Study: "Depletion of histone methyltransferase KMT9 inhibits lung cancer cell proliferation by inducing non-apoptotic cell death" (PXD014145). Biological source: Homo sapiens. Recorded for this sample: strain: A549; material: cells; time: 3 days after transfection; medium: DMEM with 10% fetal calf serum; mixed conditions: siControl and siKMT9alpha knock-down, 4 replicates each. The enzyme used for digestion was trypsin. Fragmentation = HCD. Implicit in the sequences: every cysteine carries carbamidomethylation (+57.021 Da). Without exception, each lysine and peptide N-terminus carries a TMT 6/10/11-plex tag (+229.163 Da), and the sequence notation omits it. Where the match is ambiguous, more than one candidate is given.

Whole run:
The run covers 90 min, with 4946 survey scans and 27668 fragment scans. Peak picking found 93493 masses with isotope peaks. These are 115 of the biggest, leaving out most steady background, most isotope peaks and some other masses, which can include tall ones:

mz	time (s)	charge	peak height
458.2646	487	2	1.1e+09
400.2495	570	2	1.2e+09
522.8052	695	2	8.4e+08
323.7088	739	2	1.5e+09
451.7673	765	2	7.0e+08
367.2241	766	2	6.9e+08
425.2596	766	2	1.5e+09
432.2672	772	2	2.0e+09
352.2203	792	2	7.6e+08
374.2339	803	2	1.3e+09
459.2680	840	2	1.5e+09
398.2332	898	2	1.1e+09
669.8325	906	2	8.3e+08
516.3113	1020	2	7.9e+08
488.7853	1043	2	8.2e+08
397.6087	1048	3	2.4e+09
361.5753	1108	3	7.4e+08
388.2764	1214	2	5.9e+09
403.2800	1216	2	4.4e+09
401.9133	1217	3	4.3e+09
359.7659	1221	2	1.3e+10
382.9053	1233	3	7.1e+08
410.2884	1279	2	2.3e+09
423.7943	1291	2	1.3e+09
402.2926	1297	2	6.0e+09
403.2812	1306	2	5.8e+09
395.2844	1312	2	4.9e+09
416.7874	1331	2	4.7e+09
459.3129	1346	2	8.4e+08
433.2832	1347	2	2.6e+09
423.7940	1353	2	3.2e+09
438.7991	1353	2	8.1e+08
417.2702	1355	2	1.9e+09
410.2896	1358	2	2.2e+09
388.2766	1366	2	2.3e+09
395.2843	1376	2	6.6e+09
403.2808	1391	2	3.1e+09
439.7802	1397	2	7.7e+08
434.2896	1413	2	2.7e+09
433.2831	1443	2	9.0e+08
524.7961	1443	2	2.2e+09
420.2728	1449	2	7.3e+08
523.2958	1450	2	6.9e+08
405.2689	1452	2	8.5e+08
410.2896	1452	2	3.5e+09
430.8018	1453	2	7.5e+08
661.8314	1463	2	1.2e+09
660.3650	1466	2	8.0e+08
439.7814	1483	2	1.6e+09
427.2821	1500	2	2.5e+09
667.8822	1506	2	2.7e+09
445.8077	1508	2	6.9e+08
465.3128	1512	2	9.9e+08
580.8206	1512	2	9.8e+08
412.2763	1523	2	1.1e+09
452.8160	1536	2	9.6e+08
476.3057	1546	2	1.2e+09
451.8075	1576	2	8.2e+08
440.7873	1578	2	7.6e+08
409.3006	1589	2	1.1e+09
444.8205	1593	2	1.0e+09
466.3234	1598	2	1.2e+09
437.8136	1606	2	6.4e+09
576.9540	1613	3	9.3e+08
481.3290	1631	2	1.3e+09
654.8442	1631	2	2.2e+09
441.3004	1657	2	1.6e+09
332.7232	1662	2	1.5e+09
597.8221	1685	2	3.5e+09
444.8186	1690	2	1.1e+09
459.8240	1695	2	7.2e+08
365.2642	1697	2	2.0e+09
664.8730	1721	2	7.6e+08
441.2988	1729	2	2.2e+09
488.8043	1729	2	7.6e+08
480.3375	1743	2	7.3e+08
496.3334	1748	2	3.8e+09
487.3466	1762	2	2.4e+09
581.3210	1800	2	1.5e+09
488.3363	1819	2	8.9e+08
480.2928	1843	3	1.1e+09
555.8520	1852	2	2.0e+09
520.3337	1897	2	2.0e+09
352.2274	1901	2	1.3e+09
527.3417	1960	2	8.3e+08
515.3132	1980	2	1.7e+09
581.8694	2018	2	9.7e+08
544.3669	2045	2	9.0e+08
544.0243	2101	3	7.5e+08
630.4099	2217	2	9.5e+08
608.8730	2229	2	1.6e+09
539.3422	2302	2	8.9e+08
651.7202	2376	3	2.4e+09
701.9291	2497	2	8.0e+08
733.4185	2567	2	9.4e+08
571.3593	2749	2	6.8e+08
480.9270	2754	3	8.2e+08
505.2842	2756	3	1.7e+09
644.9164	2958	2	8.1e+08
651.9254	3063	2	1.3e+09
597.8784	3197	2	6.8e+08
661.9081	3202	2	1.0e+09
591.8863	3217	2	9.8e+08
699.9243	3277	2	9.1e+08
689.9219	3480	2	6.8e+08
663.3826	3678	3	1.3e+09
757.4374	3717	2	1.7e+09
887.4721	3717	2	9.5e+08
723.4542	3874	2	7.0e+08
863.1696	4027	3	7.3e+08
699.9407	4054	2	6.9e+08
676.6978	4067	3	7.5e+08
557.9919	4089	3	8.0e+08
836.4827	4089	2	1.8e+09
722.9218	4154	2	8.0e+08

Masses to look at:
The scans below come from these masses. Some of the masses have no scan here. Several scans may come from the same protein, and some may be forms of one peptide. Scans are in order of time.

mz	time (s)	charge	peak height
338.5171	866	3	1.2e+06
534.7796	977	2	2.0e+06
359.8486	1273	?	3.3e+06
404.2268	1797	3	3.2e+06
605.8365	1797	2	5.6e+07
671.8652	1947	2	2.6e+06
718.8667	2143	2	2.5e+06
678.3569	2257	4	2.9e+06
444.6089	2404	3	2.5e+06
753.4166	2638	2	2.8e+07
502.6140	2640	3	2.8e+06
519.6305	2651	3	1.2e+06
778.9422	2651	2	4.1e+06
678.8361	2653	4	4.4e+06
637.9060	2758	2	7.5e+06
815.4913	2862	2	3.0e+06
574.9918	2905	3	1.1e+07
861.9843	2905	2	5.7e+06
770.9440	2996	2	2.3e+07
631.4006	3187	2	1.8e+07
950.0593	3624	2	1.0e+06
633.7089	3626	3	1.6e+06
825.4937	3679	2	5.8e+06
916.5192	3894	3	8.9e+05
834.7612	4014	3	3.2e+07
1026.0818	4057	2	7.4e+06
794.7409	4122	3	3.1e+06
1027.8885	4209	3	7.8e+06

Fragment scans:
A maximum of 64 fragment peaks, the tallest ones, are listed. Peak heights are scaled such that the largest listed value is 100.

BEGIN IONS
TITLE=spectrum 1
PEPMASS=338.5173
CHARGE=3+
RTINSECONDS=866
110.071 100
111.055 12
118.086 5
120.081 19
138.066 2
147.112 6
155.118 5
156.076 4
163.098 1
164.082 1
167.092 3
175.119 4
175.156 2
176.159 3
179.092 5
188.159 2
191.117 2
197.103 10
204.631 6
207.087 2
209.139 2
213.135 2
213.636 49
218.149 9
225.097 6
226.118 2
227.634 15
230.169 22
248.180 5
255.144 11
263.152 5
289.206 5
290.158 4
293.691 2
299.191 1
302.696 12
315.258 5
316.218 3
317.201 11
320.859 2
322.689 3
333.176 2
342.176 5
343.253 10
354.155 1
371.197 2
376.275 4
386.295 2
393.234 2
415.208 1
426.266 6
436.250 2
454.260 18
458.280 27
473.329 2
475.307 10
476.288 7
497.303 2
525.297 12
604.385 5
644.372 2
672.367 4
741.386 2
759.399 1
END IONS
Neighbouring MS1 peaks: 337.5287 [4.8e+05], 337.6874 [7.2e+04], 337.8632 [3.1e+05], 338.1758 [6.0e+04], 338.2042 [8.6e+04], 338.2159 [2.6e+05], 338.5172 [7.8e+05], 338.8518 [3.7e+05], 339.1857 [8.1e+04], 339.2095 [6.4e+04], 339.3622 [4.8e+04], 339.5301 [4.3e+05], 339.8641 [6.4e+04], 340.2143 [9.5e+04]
Matched peaks: 110.071 (imm H) | 118.086 (y1) | 120.081 (imm F) | 197.103 (int SH-CO) | 207.087 (int SH-H2O) | 225.097 (int SH) | 227.634 (b2(2+)) | 230.169 (intact tag) | 255.144 (y2) | 263.152 (b3(2+)) | 289.206 (a1) | 317.201 (b1) | 342.176 (y3) | 371.197 (b5-H2O(2+)) | 426.266 (a2) | 436.250 (b2-H2O) | 454.260 (b2) | 497.303 (a3) | 525.297 (b3) | 644.372 (a4) | 672.367 (b4) | 741.386 (b5-H2O) | 759.399 (b5)
Possible sequences:
1. SHAFSHV (prob. 0.99)
From: PDZ and LIM domain protein 7 (PDLIM7, Q9NR12)

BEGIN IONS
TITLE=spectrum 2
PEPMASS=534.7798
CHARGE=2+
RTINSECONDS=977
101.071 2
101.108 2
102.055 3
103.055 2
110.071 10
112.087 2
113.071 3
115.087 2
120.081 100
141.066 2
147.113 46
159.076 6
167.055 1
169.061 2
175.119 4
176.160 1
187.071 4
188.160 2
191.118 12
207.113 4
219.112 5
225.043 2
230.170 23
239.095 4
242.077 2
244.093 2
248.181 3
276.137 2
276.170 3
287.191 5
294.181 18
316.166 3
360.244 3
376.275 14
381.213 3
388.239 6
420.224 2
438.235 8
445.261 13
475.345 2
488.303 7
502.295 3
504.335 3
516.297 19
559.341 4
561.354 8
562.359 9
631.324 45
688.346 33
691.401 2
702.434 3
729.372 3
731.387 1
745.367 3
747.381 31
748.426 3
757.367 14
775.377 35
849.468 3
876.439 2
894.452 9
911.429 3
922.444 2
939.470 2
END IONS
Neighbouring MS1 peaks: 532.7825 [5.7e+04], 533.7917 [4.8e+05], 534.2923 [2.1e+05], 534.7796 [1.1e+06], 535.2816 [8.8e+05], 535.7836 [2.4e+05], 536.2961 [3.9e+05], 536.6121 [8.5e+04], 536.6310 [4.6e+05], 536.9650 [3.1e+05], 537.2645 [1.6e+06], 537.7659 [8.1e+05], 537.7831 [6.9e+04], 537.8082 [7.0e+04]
Matched peaks: none
Possible sequences: unidentified

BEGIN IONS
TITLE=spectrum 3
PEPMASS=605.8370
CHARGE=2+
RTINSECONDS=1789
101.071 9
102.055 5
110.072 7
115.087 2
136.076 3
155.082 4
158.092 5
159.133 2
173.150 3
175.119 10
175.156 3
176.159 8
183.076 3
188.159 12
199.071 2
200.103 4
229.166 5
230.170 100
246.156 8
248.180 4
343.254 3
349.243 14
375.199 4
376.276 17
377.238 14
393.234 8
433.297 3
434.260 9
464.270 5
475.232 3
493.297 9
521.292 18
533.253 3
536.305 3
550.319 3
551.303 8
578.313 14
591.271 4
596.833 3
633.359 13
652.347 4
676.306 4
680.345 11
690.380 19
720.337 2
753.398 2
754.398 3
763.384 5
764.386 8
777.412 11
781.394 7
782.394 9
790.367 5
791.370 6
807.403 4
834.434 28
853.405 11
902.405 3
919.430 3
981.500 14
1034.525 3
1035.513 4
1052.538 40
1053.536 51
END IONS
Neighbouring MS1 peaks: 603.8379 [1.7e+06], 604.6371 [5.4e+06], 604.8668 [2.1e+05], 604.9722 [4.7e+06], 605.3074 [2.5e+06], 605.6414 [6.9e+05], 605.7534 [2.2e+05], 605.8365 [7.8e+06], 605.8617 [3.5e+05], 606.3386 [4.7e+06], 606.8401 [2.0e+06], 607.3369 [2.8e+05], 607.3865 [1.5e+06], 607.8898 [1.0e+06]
Matched peaks: 230.170 (intact tag) | 349.243 (a1) | 376.276 (y1) | 377.238 (b1) | 434.260 (b2) | 493.297 (a3) | 521.292 (b3) | 536.305 (y2) | 550.319 (a4) | 578.313 (b4) | 596.833 (p-H2O(2+)) | 633.359 (y3) | 690.380 (y4) | 777.412 (y5) | 834.434 (y6)
Possible sequences:
1. FGSGPCK (prob. 0.99)
From: Adipocyte plasma membrane-associated protein (APMAP, Q9HDC9)
Probable second peptide in the scan: YASETLQAQSEEAR [z=3] - 175.119 (y1) | 246.156 (y2) | 375.199 (y3) | 464.270 (b2) | 551.303 (b3) | 591.271 (y5) | 680.345 (b4) | 781.394 (b5) | 790.367 (y7)

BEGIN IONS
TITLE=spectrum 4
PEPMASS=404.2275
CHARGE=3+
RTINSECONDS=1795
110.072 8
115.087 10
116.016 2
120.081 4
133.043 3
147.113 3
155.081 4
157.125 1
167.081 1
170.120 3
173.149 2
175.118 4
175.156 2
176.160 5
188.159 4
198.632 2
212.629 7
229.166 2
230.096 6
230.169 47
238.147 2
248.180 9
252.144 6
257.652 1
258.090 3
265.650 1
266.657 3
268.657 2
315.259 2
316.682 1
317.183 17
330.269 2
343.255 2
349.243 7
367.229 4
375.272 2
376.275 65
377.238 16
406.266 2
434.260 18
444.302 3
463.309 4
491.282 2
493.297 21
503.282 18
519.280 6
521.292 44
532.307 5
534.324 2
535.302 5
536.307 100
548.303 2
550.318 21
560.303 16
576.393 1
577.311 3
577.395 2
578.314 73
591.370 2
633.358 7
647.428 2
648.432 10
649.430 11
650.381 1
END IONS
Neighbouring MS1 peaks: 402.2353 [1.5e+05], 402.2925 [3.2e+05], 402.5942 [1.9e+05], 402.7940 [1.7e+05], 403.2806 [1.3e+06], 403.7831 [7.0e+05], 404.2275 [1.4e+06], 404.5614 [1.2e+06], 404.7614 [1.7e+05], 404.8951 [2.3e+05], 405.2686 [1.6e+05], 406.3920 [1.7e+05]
The same neutral mass as scan 3, at another charge and at about the same time. Shared peaks include that scan's b1, b2, b3, b4, y1, y2 and y3.
Matched peaks: 120.081 (imm F) | 133.043 (imm C(cam)) | 155.081 (int GP) | 230.096 (int PC-CO) | 230.169 (intact tag) | 258.090 (int PC) | 268.657 (y2(2+)) | 317.183 (y3(2+)) | 349.243 (a1) | 376.275 (y1) | 377.238 (b1) | 406.266 (a2) | 434.260 (b2) | 493.297 (a3) | 503.282 (b3-H2O) | 519.280 (y2-NH3) | 521.292 (b3) | 536.307 (y2) | 550.318 (a4) | 560.303 (b4-H2O) | 578.314 (b4) | 633.358 (y3)
Possible sequences:
1. FGSGPCK (prob. 0.99)
From: Adipocyte plasma membrane-associated protein (APMAP, Q9HDC9)

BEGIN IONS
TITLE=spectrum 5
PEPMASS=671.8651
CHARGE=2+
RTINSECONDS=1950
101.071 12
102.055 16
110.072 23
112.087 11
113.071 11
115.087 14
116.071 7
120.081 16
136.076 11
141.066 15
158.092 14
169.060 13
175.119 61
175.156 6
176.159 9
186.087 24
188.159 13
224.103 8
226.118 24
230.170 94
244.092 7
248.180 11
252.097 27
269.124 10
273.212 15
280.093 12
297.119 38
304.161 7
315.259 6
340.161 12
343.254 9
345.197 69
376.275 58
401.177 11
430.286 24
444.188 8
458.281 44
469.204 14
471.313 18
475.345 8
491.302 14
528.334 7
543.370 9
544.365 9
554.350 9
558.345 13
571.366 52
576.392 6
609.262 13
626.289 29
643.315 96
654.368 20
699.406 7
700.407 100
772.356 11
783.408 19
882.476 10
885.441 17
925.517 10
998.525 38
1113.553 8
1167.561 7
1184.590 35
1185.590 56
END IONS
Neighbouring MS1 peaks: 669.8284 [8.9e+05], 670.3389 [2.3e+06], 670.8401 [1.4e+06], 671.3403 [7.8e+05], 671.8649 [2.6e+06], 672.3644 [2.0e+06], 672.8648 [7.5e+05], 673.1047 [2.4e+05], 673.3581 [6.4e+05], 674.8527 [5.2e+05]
Matched peaks: 101.071 (imm Q) | 102.055 (imm E) | 112.087 (imm R-NH3) | 158.092 (y1-NH3) | 175.119 (y1) | 226.118 (int PQ) | 230.170 (intact tag) | 244.092 (int NE) | 304.161 (y2) | 340.161 (int PQN) | 345.197 (b1) | 401.177 (y3-NH3) | 430.286 (a2) | 458.281 (b2) | 469.204 (int EPQN) | 543.370 (a3) | 571.366 (b3) | 626.289 (y5-NH3) | 643.315 (y5) | 700.407 (b4) | 772.356 (y6) | 885.441 (y7) | 925.517 (b6) | 998.525 (y8)
Possible sequences:
1. DILEPQNER (prob. 0.99)
From: Lipopolysaccharide-responsive and beige-like anchor protein (LRBA, P50851)

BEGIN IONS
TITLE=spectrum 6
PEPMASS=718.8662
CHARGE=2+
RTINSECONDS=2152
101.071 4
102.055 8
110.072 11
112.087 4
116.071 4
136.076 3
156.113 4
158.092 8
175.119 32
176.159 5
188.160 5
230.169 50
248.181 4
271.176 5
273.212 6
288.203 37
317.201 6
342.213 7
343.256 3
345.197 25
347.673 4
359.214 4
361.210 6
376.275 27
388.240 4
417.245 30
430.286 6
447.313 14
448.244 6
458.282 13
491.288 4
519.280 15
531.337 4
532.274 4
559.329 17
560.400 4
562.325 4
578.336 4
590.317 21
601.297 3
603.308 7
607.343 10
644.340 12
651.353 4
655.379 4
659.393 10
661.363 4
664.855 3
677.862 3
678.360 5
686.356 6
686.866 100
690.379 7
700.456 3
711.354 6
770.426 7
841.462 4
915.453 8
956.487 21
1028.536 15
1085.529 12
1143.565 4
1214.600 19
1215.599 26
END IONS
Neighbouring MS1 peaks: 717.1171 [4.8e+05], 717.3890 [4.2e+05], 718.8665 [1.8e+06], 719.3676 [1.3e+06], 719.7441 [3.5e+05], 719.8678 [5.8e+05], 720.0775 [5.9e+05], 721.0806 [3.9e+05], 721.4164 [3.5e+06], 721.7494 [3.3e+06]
Matched peaks: 101.071 (imm Q) | 102.055 (imm E) | 112.087 (imm R-NH3) | 158.092 (y1-NH3) | 175.119 (y1) | 230.169 (intact tag) | 271.176 (y2-NH3) | 288.203 (y2) | 317.201 (a1) | 345.197 (b1) | 417.245 (y3) | 430.286 (a2) | 458.282 (b2) | 531.337 (a3) | 532.274 (y4) | 559.329 (b3) | 603.308 (y5) | 686.866 (p-CH4SO(2+)) | 770.426 (b5-CH4SO) | 841.462 (b6-CH4SO) | 915.453 (y8-CH4SO) | 956.487 (b7-CH4SO) | 1028.536 (y9-CH4SO) | 1085.529 (b8-CH4SO)
Possible sequences:
1. DLTQM(ox)ADELR (prob. 0.99)
From: N-alpha-acetyltransferase 10 (NAA10, P41227)

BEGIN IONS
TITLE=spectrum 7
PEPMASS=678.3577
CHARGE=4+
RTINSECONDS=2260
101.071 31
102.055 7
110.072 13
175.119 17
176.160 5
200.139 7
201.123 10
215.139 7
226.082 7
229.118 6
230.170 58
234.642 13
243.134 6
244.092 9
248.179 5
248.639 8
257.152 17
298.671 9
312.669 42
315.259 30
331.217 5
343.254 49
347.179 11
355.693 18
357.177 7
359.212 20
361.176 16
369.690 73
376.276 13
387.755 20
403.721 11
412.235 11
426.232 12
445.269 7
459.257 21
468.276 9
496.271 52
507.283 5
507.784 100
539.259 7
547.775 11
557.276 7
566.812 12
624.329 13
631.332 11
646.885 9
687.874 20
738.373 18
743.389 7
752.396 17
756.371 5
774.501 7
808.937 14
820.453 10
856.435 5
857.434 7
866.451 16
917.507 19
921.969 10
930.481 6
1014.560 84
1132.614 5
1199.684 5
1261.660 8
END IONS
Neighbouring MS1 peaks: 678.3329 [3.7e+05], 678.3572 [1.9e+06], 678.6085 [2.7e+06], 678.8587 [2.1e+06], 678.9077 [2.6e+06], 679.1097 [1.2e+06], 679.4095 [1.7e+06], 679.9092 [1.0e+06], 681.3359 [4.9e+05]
Matched peaks: 101.071 (imm Q) | 102.055 (imm E) | 110.072 (imm H) | 175.119 (y1) | 201.123 (int DL-CO) | 215.139 (int LE-CO) | 229.118 (int DL) | 230.170 (intact tag) | 243.134 (int LE) | 244.092 (int QD) | 248.639 (b2(2+)) | 312.669 (b3(2+)) | 331.217 (y3(2+)) | 357.177 (int IQD) | 359.212 (b1) | 361.176 (b4-NH3(2+)) | 369.690 (b4(2+)) | 387.755 (y4(2+)) | 426.232 (b5(2+)) | 445.269 (y5(2+)) | 468.276 (a2) | 496.271 (b2) | 539.259 (b7-NH3(2+)) | 547.775 (b7(2+)) | 566.812 (y7(2+)) | 624.329 (b3) | 631.332 (y8(2+)) | 687.874 (y9(2+)) | 738.373 (b4) | 743.389 (y10-H2O(2+)) | 752.396 (y10(2+)) | 774.501 (y4) | 808.937 (y11(2+)) | 866.451 (y12(2+)) | 921.969 (y13-NH3(2+)) | 930.481 (y13(2+)) | 1132.614 (y7) | 1261.660 (y8)
Possible sequences:
1. EHQNIQDLEIENEDLKER (prob. 0.99)
From: Uveal autoantigen with coiled-coil domains and ankyrin repeats (UACA, Q9BZF9)

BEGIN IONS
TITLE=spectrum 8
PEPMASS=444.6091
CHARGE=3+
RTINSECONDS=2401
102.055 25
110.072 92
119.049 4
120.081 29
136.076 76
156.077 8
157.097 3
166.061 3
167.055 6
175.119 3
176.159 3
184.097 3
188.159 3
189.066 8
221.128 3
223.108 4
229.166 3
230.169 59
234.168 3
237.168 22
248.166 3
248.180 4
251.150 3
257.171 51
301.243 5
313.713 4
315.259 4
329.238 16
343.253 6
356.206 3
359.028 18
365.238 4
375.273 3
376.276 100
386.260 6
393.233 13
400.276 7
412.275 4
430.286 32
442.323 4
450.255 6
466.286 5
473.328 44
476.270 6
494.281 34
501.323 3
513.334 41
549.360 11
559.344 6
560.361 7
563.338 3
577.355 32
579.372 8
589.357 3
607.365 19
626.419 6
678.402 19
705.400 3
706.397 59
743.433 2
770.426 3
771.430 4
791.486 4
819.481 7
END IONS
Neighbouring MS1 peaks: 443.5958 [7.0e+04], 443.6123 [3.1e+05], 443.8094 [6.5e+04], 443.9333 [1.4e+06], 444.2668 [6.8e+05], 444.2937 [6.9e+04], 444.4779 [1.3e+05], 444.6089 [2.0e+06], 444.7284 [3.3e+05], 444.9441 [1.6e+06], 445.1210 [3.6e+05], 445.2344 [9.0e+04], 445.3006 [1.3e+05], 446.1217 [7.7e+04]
Matched peaks: 102.055 (imm E) | 110.072 (imm H) | 120.081 (imm F) | 230.169 (intact tag) | 251.150 (int IH) | 257.171 (y2(2+)) | 301.243 (a1) | 313.713 (y3(2+)) | 329.238 (b1) | 376.276 (y1) | 412.275 (b2-H2O) | 430.286 (b2) | 513.334 (y2) | 549.360 (a3) | 559.344 (b3-H2O) | 577.355 (b3) | 626.419 (y3) | 678.402 (a4) | 706.397 (b4) | 791.486 (a5) | 819.481 (b5)
Possible sequences:
1. VTFEIHK (prob. 0.99)
From: Lipopolysaccharide-responsive and beige-like anchor protein (LRBA, P50851)

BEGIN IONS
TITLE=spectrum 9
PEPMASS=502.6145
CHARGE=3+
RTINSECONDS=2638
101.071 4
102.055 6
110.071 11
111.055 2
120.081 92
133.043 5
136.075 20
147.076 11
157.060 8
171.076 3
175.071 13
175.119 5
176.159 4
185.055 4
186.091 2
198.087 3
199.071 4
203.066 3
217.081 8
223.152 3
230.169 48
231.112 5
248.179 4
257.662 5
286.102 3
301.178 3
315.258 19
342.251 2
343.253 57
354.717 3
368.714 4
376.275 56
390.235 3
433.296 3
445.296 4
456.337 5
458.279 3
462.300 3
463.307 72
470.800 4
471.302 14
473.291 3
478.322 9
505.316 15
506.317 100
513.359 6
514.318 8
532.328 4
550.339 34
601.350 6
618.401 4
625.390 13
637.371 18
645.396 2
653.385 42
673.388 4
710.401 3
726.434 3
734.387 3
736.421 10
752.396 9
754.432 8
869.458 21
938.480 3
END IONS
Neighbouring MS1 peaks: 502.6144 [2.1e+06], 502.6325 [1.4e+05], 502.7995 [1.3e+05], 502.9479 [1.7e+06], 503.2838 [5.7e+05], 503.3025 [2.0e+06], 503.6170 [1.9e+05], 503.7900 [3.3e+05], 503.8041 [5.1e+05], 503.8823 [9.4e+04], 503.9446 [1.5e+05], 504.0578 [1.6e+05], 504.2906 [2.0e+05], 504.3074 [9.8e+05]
Matched peaks: 120.081 (imm F) | 136.075 (imm Y) | 147.076 (int SS-CO) | 157.060 (int SS-H2O) | 175.071 (int SS) | 185.055 (int DS-H2O) | 199.071 (int TD-H2O) | 203.066 (int DS) | 217.081 (int TD) | 223.152 (y2-H2O(2+)) | 230.169 (intact tag) | 315.258 (a1) | 343.253 (b1) | 376.275 (y1) | 445.296 (y2-H2O) | 463.307 (y2) | 478.322 (a2) | 506.317 (b2) | 532.328 (y3-H2O) | 550.339 (y3) | 625.390 (a3) | 637.371 (y4) | 653.385 (b3) | 726.434 (a4) | 734.387 (y5-H2O) | 736.421 (b4-H2O) | 752.396 (y5) | 754.432 (b4) | 869.458 (b5) | 938.480 (b6-H2O)
Possible sequences:
1. IYFTDSSSK (prob. 0.99)
From: Adipocyte plasma membrane-associated protein (APMAP, Q9HDC9)

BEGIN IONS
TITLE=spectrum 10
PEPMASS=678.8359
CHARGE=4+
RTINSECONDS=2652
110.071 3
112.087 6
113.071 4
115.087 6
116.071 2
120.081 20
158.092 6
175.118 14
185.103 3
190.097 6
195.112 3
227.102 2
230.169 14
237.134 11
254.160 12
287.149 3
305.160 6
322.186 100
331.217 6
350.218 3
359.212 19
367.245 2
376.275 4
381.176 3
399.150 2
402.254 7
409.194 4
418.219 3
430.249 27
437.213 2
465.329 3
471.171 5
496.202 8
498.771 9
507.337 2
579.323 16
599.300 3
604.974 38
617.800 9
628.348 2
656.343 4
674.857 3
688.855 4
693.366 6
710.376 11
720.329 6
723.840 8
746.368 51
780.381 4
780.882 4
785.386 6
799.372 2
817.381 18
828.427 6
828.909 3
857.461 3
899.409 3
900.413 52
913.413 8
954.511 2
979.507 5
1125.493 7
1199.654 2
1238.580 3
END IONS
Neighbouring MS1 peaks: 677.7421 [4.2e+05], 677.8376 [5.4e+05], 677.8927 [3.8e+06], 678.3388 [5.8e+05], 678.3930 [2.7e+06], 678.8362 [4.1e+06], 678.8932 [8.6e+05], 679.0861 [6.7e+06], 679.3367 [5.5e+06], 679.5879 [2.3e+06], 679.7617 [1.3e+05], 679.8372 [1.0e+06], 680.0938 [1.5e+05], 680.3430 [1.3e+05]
Matched peaks: 112.087 (imm R-NH3) | 120.081 (imm F) | 158.092 (y1-NH3) | 175.118 (y1) | 195.112 (int PP) | 227.102 (int PE) | 230.169 (intact tag) | 254.160 (int PR) | 305.160 (y2-NH3) | 322.186 (y2) | 331.217 (a1) | 359.212 (b1) | 367.245 (int PRL) | 381.176 (int PPGE) | 399.150 (int PGED) | 402.254 (a2) | 409.194 (y7(2+)) | 418.219 (int NFR) | 430.249 (b2) | 437.213 (y3) | 471.171 (int PEED) | 496.202 (int PPGED) | 579.323 (int PRLPD) | 604.974 (y15(3+)) | 617.800 (y10(2+)) | 628.348 (a4) | 656.343 (b4) | 693.366 (int PRLPDN) | 720.329 (y6) | 723.840 (y12(2+)) | 780.381 (y13(2+)) | 780.882 (y13(2+) 13C) | 785.386 (b5) | 799.372 (y7-H2O) | 817.381 (y7) | 900.413 (b6)
Possible sequences:
1. EAPEEDPRLPDNFRPPGEDFR (prob. 0.99)
From: RNA-binding protein 12B (RBM12B, Q8IXT5)

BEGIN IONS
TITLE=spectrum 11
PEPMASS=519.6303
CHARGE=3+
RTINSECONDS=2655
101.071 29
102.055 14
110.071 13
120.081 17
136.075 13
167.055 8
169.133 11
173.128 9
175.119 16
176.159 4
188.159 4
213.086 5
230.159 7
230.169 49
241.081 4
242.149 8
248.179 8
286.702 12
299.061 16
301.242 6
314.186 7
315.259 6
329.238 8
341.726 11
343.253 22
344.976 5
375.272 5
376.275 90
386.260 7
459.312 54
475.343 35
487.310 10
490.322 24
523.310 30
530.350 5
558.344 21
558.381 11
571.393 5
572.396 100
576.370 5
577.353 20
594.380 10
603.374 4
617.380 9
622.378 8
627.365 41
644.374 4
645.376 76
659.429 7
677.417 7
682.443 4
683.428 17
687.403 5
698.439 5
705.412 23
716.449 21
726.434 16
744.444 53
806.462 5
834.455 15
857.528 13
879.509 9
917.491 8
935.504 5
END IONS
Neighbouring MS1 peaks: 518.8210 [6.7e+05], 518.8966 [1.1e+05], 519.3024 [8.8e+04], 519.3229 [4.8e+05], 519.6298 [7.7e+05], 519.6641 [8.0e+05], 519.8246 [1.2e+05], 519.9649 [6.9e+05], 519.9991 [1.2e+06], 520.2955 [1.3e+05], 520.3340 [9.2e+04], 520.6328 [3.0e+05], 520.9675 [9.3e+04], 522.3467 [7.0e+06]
Matched peaks: 101.071 (imm Q) | 102.055 (imm E) | 120.081 (imm F) | 230.169 (intact tag) | 315.259 (a1) | 343.253 (b1) | 376.275 (y1) | 459.312 (y2-CH4SO) | 490.322 (b2) | 523.310 (y2) | 558.381 (y3-CH4SO) | 577.353 (b3) | 622.378 (y3) | 659.429 (y4-CH4SO) | 677.417 (a4) | 687.403 (b4-H2O) | 705.412 (b4) | 806.462 (a5) | 834.455 (b5) | 917.491 (b6-H2O) | 935.504 (b6)
Possible sequences:
1. LFSQETVM(ox)K (prob. 0.99)
From: Adipocyte plasma membrane-associated protein (APMAP, Q9HDC9)
Probable second peptide in the scan: VGTASVLQPVK [z=3] - 386.260 (b2) | 475.343 (y2) | 487.310 (b3) | 558.344 (b4) | 572.396 (y3) | 645.376 (b5) | 744.444 (b6) | 857.528 (b7)

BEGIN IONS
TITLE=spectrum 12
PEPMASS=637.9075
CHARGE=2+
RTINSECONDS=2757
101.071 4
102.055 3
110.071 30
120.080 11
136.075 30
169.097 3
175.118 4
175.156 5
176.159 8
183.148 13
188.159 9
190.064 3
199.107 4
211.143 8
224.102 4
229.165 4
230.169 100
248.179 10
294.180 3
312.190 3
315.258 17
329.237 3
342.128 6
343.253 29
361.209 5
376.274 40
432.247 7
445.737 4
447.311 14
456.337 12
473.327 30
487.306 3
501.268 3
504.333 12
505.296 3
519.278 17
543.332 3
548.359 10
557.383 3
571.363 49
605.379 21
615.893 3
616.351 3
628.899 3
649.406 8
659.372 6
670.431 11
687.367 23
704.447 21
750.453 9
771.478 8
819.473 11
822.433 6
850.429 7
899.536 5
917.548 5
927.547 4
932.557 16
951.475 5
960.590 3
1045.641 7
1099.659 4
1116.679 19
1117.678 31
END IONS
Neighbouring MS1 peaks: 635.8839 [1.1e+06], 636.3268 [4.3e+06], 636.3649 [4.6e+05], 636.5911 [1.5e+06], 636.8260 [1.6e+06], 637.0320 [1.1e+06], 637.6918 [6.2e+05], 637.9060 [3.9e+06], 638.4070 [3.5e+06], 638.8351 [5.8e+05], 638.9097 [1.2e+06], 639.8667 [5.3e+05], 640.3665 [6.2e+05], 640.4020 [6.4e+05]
Matched peaks: 101.071 (imm Q) | 230.169 (intact tag) | 315.258 (a1) | 343.253 (b1) | 376.274 (y1) | 456.337 (b2) | 487.306 (y2-NH3) | 504.333 (y2) | 571.363 (b3) | 605.379 (y3) | 628.899 (p-H2O(2+)) | 670.431 (b4) | 704.447 (y4) | 771.478 (b5) | 819.473 (y5) | 899.536 (b6) | 932.557 (y6)
Possible sequences:
1. LLDVTQK (prob. 0.99)
From: Uveal autoantigen with coiled-coil domains and ankyrin repeats (UACA, Q9BZF9)

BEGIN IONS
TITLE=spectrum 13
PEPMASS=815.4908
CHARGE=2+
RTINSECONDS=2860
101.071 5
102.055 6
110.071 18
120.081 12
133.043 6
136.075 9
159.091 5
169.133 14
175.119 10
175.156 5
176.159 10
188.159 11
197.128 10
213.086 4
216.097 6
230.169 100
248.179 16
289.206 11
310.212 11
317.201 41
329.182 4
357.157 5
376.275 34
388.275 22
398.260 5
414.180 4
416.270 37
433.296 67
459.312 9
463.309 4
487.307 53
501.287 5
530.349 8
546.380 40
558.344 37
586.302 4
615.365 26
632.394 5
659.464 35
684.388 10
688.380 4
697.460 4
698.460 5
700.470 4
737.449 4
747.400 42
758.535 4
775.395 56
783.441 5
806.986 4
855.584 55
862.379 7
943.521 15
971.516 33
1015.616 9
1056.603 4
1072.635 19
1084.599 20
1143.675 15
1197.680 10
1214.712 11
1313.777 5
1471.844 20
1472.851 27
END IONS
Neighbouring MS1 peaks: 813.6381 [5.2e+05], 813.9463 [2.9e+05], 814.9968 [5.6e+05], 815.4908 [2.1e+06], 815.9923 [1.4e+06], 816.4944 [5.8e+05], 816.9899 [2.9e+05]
Matched peaks: 133.043 (imm C(cam)) | 169.133 (int PV-CO) | 197.128 (int PV) | 230.169 (intact tag) | 289.206 (a1) | 310.212 (int PVL) | 317.201 (b1) | 357.157 (int CPV) | 376.275 (y1) | 388.275 (a2) | 398.260 (b2-H2O) | 414.180 (int GCPV) | 416.270 (b2) | 433.296 (y2) | 459.312 (a3) | 487.307 (b3) | 530.349 (a4) | 546.380 (y3) | 558.344 (b4) | 615.365 (b5) | 659.464 (y4) | 747.400 (a6) | 758.535 (y5) | 775.395 (b6) | 855.584 (y6) | 943.521 (a8) | 971.516 (b8) | 1015.616 (y7) | 1056.603 (a9) | 1072.635 (y8) | 1084.599 (b9) | 1143.675 (y9) | 1197.680 (b10) | 1214.712 (y10) | 1313.777 (y11)
Possible sequences:
1. SVAAGCPVLLGK (prob. 0.99)
From: Cell death regulator Aven (AVEN, Q9NQS1)

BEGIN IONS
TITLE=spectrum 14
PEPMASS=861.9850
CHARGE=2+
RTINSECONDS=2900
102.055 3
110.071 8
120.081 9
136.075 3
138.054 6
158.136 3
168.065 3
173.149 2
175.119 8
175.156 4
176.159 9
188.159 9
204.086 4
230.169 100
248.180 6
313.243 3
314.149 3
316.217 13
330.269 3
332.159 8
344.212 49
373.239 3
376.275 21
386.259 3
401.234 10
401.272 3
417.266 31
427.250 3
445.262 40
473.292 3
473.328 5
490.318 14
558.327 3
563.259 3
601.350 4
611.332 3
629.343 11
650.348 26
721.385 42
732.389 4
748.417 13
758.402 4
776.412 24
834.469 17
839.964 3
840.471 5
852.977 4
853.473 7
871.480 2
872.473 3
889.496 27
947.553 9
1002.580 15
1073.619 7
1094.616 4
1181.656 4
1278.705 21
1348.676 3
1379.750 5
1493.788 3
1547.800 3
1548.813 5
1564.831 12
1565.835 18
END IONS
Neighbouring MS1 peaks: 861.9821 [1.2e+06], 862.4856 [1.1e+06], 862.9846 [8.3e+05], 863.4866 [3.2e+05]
Matched peaks: 120.081 (imm F) | 230.169 (intact tag) | 314.149 (int PSF-H2O) | 316.217 (a1) | 332.159 (int PSF) | 344.212 (b1) | 376.275 (y1) | 417.266 (a2) | 427.250 (b2-H2O) | 445.262 (b2) | 473.292 (y2-NH3) | 490.318 (y2) | 558.327 (int PSFLI) | 601.350 (a4) | 611.332 (b4-H2O) | 629.343 (b4) | 650.348 (y3) | 721.385 (y4) | 748.417 (a5) | 758.402 (b5-H2O) | 776.412 (b5) | 834.469 (y5) | 852.977 (p-H2O(2+)) | 853.473 (p-NH3(2+)) | 871.480 (b6-H2O) | 872.473 (b6-NH3) | 889.496 (b6) | 947.553 (y6) | 1002.580 (b7) | 1073.619 (b8) | 1094.616 (y7) | 1181.656 (y8) | 1278.705 (y9) | 1379.750 (y10)
Possible sequences:
1. NTPSFLIACNK (prob. 0.99)
From: Signal recognition particle receptor subunit beta (SRPRB, Q9Y5M8)

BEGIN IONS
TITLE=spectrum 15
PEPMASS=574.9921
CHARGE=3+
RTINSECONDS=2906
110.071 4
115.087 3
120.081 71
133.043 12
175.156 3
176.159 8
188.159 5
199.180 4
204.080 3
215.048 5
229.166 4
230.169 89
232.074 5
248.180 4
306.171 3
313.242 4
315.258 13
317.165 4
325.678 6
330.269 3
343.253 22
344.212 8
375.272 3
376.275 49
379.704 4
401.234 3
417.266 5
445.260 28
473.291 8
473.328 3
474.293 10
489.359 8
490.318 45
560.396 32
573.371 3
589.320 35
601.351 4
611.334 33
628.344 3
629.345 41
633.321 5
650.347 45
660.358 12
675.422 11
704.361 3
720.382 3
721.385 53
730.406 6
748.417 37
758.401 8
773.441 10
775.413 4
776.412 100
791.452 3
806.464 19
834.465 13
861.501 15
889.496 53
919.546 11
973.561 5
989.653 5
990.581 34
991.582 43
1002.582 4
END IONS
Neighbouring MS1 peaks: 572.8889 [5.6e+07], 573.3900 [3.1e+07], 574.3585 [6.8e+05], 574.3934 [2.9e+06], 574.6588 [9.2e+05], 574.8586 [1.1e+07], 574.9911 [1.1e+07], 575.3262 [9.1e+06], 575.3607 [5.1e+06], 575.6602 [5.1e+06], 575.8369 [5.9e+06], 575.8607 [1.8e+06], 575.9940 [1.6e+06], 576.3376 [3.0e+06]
The same neutral mass as scan 14, at another charge and at about the same time. The peaks in common include scan 14's b5, b6, b7, y1, y2, y3, y4 and y5.
Matched peaks: 120.081 (imm F) | 133.043 (imm C(cam)) | 204.080 (int AC-CO) | 230.169 (intact tag) | 232.074 (int AC) | 317.165 (y3-NH3(2+)) | 325.678 (y3(2+)) | 344.212 (b1) | 376.275 (y1) | 417.266 (a2) | 445.260 (b2) | 473.291 (y2-NH3) | 490.318 (y2) | 601.351 (a4) | 611.334 (b4-H2O) | 629.345 (b4) | 633.321 (y3-NH3) | 650.347 (y3) | 704.361 (y4-NH3) | 721.385 (y4) | 748.417 (a5) | 758.401 (b5-H2O) | 776.412 (b5) | 834.465 (y5) | 861.501 (a6) | 889.496 (b6) | 1002.582 (b7)
Possible sequences:
1. NTPSFLIACNK (prob. 0.99)
From: Signal recognition particle receptor subunit beta (SRPRB, Q9Y5M8)

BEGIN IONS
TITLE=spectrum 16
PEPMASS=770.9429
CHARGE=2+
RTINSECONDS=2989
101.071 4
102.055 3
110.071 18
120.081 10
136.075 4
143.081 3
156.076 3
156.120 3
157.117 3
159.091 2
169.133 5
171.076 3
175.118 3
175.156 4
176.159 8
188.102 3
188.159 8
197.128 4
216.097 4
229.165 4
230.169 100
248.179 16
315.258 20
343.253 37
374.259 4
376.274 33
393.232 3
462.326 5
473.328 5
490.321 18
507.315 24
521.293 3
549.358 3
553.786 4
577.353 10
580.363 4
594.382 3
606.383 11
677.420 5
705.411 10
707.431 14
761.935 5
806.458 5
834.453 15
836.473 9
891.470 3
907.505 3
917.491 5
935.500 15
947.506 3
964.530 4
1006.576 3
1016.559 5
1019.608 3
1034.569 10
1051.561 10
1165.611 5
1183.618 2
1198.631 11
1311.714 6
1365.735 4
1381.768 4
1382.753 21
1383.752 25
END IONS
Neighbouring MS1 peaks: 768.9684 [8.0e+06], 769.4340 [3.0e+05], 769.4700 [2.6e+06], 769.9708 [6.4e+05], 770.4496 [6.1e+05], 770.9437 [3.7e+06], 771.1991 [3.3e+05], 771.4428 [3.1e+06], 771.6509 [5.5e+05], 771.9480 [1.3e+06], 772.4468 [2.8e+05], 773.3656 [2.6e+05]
Relative to scan 11, the neutral mass is about 16.00 Da lighter. The peaks in common include scan 11's b1, b2, b3, b4, b5, b6 and y1. Shifted by that mass: that scan's y2 to 507.315, y3 to 606.383.
Matched peaks: 101.071 (imm Q) | 102.055 (imm E) | 120.081 (imm F) | 188.102 (int SQ-CO) | 216.097 (int SQ) | 230.169 (intact tag) | 315.258 (a1) | 343.253 (b1) | 376.274 (y1) | 462.326 (a2) | 490.321 (b2) | 507.315 (y2) | 549.358 (a3) | 577.353 (b3) | 606.383 (y3) | 677.420 (a4) | 705.411 (b4) | 707.431 (y4) | 761.935 (p-H2O(2+)) | 806.458 (a5) | 834.453 (b5) | 836.473 (y5) | 907.505 (a6) | 917.491 (b6-H2O) | 935.500 (b6) | 947.506 (y6-NH3) | 964.530 (y6) | 1006.576 (a7) | 1016.559 (b7-H2O) | 1034.569 (b7) | 1051.561 (y7) | 1165.611 (b8) | 1198.631 (y8)
Possible sequences:
1. LFSQETVMK (prob. 0.99)
From: Adipocyte plasma membrane-associated protein (APMAP, Q9HDC9)

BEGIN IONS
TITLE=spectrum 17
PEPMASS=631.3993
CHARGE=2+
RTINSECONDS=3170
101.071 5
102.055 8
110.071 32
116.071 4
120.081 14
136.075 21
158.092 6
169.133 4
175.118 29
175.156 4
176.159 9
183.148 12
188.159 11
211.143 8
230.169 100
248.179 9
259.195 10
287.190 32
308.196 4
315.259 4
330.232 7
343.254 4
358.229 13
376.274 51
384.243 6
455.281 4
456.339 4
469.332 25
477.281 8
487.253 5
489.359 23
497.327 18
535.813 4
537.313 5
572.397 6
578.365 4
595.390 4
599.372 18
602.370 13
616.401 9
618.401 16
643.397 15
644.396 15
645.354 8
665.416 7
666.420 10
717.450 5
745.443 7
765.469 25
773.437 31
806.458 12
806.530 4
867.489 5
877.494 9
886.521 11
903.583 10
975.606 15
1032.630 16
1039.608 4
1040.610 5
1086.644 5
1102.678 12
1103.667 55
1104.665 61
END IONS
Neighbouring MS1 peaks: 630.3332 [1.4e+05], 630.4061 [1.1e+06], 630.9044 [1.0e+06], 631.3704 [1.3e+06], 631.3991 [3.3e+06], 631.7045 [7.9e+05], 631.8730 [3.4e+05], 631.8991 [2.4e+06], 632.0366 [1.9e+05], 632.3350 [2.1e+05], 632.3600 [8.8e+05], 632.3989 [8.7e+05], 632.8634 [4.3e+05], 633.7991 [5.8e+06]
Matched peaks: 102.055 (imm E) | 120.081 (imm F) | 230.169 (intact tag) | 259.195 (a1) | 287.190 (b1) | 376.274 (y1) | 384.243 (b2) | 469.332 (a3) | 487.253 (int PIFE) | 489.359 (y2) | 497.327 (b3) | 616.401 (a4) | 618.401 (y3) | 644.396 (b4) | 745.443 (a5) | 765.469 (y4) | 773.437 (b5) | 886.521 (b6) | 975.606 (y6)
Possible sequences:
1. GPIFELK (prob. 0.99)
From: Cell death regulator Aven (AVEN, Q9NQS1)
Probable second peptide in the scan: AIGTAYAVLSNPEK [z=3] - 602.370 (y3) | 643.397 (b5) | 806.458 (b6) | 877.494 (b7)

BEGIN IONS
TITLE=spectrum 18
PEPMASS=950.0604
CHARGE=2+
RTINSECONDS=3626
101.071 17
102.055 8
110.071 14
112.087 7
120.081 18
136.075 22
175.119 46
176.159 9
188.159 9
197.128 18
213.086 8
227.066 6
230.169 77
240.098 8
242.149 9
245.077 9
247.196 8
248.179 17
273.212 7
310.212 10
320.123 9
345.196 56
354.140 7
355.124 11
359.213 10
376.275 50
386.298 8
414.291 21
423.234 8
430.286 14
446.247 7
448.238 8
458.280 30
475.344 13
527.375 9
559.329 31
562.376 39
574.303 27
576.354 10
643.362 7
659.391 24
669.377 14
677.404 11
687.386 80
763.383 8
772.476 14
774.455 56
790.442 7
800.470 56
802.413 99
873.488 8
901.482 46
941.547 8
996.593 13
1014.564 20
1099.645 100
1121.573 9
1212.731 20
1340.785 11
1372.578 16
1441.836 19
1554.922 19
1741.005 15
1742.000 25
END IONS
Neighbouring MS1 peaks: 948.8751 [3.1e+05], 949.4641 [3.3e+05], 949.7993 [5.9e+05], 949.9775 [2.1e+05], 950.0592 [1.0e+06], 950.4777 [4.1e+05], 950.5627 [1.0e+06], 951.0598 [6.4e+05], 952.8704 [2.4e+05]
Matched peaks: 101.071 (imm Q) | 112.087 (imm R-NH3) | 175.119 (y1) | 230.169 (intact tag) | 310.212 (int LPV) | 345.196 (b1) | 430.286 (a2) | 458.280 (b2) | 559.329 (b3) | 659.391 (a4) | 669.377 (b4-H2O) | 687.386 (b4) | 772.476 (a5) | 790.442 (y7) | 800.470 (b5) | 941.547 (p-NH3(2+)) | 996.593 (b7) | 1099.645 (y10) | 1212.731 (y11) | 1340.785 (y12) | 1441.836 (y13) | 1554.922 (y14)
Possible sequences:
1. DLTQLPVITSNTIVR (prob. 0.99)
From: Protein transport protein Sec24B (SEC24B, O95487)

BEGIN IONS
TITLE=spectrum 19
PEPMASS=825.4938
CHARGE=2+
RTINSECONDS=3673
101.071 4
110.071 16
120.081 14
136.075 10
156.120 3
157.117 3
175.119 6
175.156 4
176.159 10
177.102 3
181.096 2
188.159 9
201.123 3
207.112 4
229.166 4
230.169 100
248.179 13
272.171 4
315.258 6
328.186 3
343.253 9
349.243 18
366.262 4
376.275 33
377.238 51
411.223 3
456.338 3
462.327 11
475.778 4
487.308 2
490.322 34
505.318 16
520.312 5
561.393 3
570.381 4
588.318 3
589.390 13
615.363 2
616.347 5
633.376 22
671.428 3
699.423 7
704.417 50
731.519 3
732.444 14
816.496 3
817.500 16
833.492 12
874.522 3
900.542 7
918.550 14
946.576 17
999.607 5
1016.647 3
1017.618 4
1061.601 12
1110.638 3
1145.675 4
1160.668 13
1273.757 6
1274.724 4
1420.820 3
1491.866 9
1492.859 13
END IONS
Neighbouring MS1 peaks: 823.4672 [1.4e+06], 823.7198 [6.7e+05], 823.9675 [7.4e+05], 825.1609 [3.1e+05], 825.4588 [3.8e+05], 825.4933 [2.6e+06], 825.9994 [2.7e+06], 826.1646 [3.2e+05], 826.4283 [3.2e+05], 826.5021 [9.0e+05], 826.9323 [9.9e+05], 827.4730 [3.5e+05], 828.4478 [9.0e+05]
Matched peaks: 101.071 (imm Q) | 120.081 (imm F) | 201.123 (int TV) | 230.169 (intact tag) | 328.186 (int IVD) | 349.243 (a1) | 376.275 (y1) | 377.238 (b1) | 462.327 (a2) | 487.308 (y2-H2O) | 490.322 (b2) | 505.318 (y2) | 561.393 (a3) | 589.390 (b3) | 615.363 (y3-H2O) | 616.347 (y3-NH3) | 633.376 (y3) | 704.417 (b4) | 732.444 (y4) | 816.496 (p-H2O(2+)) | 817.500 (b5) | 833.492 (y5) | 900.542 (b6-H2O) | 918.550 (b6) | 946.576 (y6) | 999.607 (b7-H2O) | 1017.618 (b7) | 1061.601 (y7) | 1145.675 (b8) | 1160.668 (y8) | 1273.757 (y9) | 1274.724 (b9)
Possible sequences:
1. FIVDLTVQEK (prob. 0.99)
From: Eukaryotic translation elongation factor 1 epsilon-1 (EEF1E1, O43324)

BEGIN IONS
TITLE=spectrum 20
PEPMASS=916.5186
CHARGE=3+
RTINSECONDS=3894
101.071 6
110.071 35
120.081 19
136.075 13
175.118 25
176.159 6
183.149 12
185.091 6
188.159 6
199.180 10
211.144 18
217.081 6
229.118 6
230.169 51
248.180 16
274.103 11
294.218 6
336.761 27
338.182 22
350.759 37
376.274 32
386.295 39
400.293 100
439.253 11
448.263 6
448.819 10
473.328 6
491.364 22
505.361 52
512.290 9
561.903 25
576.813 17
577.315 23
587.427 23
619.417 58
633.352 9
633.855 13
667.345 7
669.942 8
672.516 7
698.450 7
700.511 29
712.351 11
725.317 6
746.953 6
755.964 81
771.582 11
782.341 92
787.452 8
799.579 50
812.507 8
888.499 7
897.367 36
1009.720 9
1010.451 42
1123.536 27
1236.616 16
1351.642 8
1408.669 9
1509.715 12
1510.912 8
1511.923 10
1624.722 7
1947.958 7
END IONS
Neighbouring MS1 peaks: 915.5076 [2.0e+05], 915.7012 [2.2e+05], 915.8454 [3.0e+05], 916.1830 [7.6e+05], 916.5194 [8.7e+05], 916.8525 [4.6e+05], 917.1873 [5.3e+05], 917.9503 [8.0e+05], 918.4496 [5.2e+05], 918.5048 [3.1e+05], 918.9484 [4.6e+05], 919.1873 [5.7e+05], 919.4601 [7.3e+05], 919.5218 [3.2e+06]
Matched peaks: 101.071 (imm Q) | 110.071 (imm H) | 230.169 (intact tag) | 376.274 (y1) | 439.253 (b7-H2O(2+)) | 448.263 (b7(2+)) | 512.290 (b8(2+)) | 576.813 (b9(2+)) | 577.315 (b9(2+) 13C) | 633.352 (b10(2+)) | 633.855 (b10(2+) 13C) | 667.345 (y3) | 1236.616 (y9-NH3)
Possible sequences:
1. TLLGSHGQELLIEGTSLVCMK isolated at M+3 (prob. 0.25)
2. other (prob. 0.75)
From: Lipopolysaccharide-responsive and beige-like anchor protein (LRBA, P50851), if the peptide is right

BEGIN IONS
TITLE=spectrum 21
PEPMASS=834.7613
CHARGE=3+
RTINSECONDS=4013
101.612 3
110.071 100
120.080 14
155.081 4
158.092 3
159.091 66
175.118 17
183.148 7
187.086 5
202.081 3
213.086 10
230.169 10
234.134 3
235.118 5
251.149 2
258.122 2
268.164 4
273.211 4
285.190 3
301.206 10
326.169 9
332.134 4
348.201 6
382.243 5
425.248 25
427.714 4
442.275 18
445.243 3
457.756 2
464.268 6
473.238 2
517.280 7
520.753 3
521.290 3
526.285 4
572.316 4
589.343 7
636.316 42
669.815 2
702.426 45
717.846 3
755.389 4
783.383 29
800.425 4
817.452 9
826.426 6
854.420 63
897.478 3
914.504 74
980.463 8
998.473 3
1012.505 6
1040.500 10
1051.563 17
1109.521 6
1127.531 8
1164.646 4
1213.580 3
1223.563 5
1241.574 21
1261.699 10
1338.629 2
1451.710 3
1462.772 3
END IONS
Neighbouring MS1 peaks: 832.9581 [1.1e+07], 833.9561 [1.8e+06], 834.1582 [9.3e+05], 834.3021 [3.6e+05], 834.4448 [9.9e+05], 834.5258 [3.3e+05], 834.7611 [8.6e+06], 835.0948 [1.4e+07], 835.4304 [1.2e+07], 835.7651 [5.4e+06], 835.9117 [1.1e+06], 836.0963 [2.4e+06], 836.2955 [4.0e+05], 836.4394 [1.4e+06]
Matched peaks: 110.071 (imm H) | 120.080 (imm F) | 155.081 (int PG) | 158.092 (y1-NH3) | 159.091 (imm W) | 175.118 (y1) | 202.081 (int SN) | 213.086 (int PD) | 230.169 (intact tag) | 235.118 (int HP) | 251.149 (int LH) | 258.122 (int AW) | 268.164 (int PGL) | 273.211 (a1) | 301.206 (b1) | 326.169 (int PDI) | 348.201 (int PLH) | 425.248 (y4-NH3) | 442.275 (y4) | 457.756 (y8(2+)) | 464.268 (b2) | 473.238 (int PDIF) | 517.280 (y9-H2O(2+)) | 521.290 (b3) | 526.285 (y9(2+)) | 572.316 (y5-NH3) | 589.343 (y5) | 636.316 (b4) | 702.426 (y6) | 755.389 (a5) | 783.383 (b5) | 800.425 (y7-NH3) | 817.452 (y7) | 826.426 (a6) | 854.420 (b6) | 897.478 (y8-NH3) | 914.504 (y8) | 1012.505 (a7) | 1040.500 (b7) | 1051.563 (y9) | 1109.521 (b8-H2O) | 1127.531 (b8) | 1164.646 (y10) | 1213.580 (a9) | 1223.563 (b9-H2O) | 1241.574 (b9) | 1261.699 (y11) | 1338.629 (b10) | 1451.710 (b11) | 1462.772 (y13)
Possible sequences:
1. AYGDFAWSNPLHPDIFPGLR (prob. 0.99)
From: Sphingosine-1-phosphate lyase 1 (SGPL1, O95470)

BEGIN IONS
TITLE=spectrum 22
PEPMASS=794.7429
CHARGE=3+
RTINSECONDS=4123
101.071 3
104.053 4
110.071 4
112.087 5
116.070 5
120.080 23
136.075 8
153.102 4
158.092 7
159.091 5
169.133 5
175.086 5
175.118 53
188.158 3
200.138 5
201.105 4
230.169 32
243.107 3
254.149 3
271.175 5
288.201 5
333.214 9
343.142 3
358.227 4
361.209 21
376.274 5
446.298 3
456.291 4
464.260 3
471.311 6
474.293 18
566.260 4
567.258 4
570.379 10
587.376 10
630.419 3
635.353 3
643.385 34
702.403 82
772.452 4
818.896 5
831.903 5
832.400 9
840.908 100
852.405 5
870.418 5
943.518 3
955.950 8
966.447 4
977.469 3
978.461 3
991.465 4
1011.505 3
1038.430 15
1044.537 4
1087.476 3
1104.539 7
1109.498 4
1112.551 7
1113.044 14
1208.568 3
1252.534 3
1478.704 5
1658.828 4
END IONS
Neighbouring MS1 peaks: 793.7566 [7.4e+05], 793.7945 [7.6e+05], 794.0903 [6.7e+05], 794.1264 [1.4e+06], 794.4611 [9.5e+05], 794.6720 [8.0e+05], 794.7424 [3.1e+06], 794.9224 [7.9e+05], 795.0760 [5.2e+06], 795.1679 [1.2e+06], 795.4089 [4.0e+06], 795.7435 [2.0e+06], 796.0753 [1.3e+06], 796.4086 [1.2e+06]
Matched peaks: 104.053 (imm M) | 112.087 (imm R-NH3) | 158.092 (y1-NH3) | 175.118 (y1) | 230.169 (intact tag) | 243.107 (int GNA) | 271.175 (y2-NH3) | 288.201 (y2) | 333.214 (a1) | 343.142 (int PMGG) | 361.209 (b1) | 446.298 (a2) | 474.293 (b2) | 587.376 (b3) | 643.385 (y6) | 702.403 (b4) | 831.903 (y16-H2O(2+)) | 832.400 (y16-NH3(2+)) | 840.908 (y16(2+)) | 977.469 (y9-H2O) | 978.461 (y9-NH3) | 1011.505 (y19(2+)) | 1044.537 (b8) | 1109.498 (y10-NH3) | 1208.568 (y11-NH3)
Possible sequences:
1. MLLDPMGGIVMTNDGNAILR plus a sodium ion in place of a proton (+21.982 Da), site not determined (prob. 0.40)
2. other (prob. 0.60)
From: T-complex protein 1 subunit gamma (CCT3, P49368), if the peptide is right

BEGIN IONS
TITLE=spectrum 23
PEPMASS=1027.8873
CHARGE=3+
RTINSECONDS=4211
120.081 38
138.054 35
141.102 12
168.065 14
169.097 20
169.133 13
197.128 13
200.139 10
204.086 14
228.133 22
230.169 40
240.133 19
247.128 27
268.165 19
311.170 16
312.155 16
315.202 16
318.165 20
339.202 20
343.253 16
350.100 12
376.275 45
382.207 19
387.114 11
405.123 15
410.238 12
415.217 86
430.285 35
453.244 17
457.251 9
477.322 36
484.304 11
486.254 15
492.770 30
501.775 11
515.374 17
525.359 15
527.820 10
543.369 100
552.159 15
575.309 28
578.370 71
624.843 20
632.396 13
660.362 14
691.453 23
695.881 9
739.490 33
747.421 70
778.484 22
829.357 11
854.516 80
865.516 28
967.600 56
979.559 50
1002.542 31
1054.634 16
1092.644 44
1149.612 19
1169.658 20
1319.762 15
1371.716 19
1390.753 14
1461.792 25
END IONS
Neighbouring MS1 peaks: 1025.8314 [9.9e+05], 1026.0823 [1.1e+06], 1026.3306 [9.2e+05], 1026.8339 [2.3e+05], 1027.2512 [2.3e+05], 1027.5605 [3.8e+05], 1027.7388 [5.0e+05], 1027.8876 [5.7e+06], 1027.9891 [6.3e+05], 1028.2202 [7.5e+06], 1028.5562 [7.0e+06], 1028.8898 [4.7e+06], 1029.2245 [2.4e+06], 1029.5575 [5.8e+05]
Matched peaks: 169.133 (int PV-CO) | 197.128 (int PV) | 200.139 (int LN-CO) | 228.133 (int LN) | 230.169 (intact tag) | 312.155 (int PVD) | 343.253 (b1) | 350.100 (int SDM(ox)) | 376.275 (y1) | 405.123 (int SDSD) | 415.217 (int VDIS) | 430.285 (b2) | 477.322 (y2) | 515.374 (a3) | 525.359 (b3-H2O) | 543.369 (b3) | 578.370 (y3) | 691.453 (y4) | 739.490 (b5) | 778.484 (y5) | 854.516 (b6) | 865.516 (y6) | 967.600 (b7) | 979.559 (y7) | 1054.634 (b8) | 1092.644 (y8) | 1169.658 (b9) | 1319.762 (y10) | 1371.716 (b11)
Possible sequences:
1. ISIPVDISDSDM(ox)MLNIINSSITTK (prob. 0.50)
2. ISIPVDISDSDMM(ox)LNIINSSITTK (prob. 0.50)
From: T-complex protein 1 subunit gamma (CCT3, P49368)

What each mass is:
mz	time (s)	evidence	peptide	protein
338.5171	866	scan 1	SHAFSHV	PDLIM7
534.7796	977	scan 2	unknown	-
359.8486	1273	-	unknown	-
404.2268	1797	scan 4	FGSGPCK	APMAP
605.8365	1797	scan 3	FGSGPCK	APMAP
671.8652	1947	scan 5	DILEPQNER	LRBA
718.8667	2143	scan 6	DLTQM(ox)ADELR	NAA10
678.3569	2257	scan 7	EHQNIQDLEIENEDLKER	UACA
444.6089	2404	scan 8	VTFEIHK	LRBA
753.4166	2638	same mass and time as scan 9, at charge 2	IYFTDSSSK	APMAP
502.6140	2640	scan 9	IYFTDSSSK	APMAP
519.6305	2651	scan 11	LFSQETVM(ox)K	APMAP
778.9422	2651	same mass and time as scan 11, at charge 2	LFSQETVM(ox)K	APMAP
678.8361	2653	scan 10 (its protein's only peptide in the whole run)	EAPEEDPRLPDNFRPPGEDFR	RBM12B (rests on one peptide)
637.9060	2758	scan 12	LLDVTQK	UACA
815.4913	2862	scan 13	SVAAGCPVLLGK	AVEN
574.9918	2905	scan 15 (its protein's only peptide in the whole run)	NTPSFLIACNK	SRPRB (rests on one peptide)
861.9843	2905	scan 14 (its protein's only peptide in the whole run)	NTPSFLIACNK	SRPRB (rests on one peptide)
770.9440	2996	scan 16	LFSQETVMK	APMAP
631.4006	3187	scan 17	GPIFELK	AVEN
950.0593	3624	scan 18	DLTQLPVITSNTIVR	SEC24B
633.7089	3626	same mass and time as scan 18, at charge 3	DLTQLPVITSNTIVR	SEC24B
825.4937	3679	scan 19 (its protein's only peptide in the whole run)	FIVDLTVQEK	EEF1E1 (rests on one peptide)
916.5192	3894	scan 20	TLLGSHGQELLIEGTSLVCMK isolated at M+3 (only a guess)	LRBA, if the peptide is right
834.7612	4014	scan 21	AYGDFAWSNPLHPDIFPGLR	SGPL1
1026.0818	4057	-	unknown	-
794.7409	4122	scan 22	MLLDPMGGIVMTNDGNAILR with a sodium ion in place of a proton (+21.982 Da); the site is not settled (only a guess)	CCT3, if the peptide is right
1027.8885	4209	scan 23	ISIPVDISDSDM(ox)MLNIINSSITTK (site uncertain)	CCT3

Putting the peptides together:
- Scans 3, 4, 9, 11 and 16: 3 peptides of Adipocyte plasma membrane-associated protein (APMAP, Q9HDC9). These scans cover residues 135-141, 212-220 and 348-356 of its 416 residues.
- Scans 5 and 8: 2 peptides of Lipopolysaccharide-responsive and beige-like anchor protein (LRBA, P50851). These scans cover residues 923-929 and 1550-1558 of its 2863 residues. Scan 20 may belong here too.
- Scans 7 and 12: 2 peptides of Uveal autoantigen with coiled-coil domains and ankyrin repeats (UACA, Q9BZF9). These scans cover residues 292-309 and 768-774 of its 1416 residues.
- Scans 13 and 17: 2 peptides of Cell death regulator Aven (AVEN, Q9NQS1). These scans cover residues 239-257 of its 362 residues.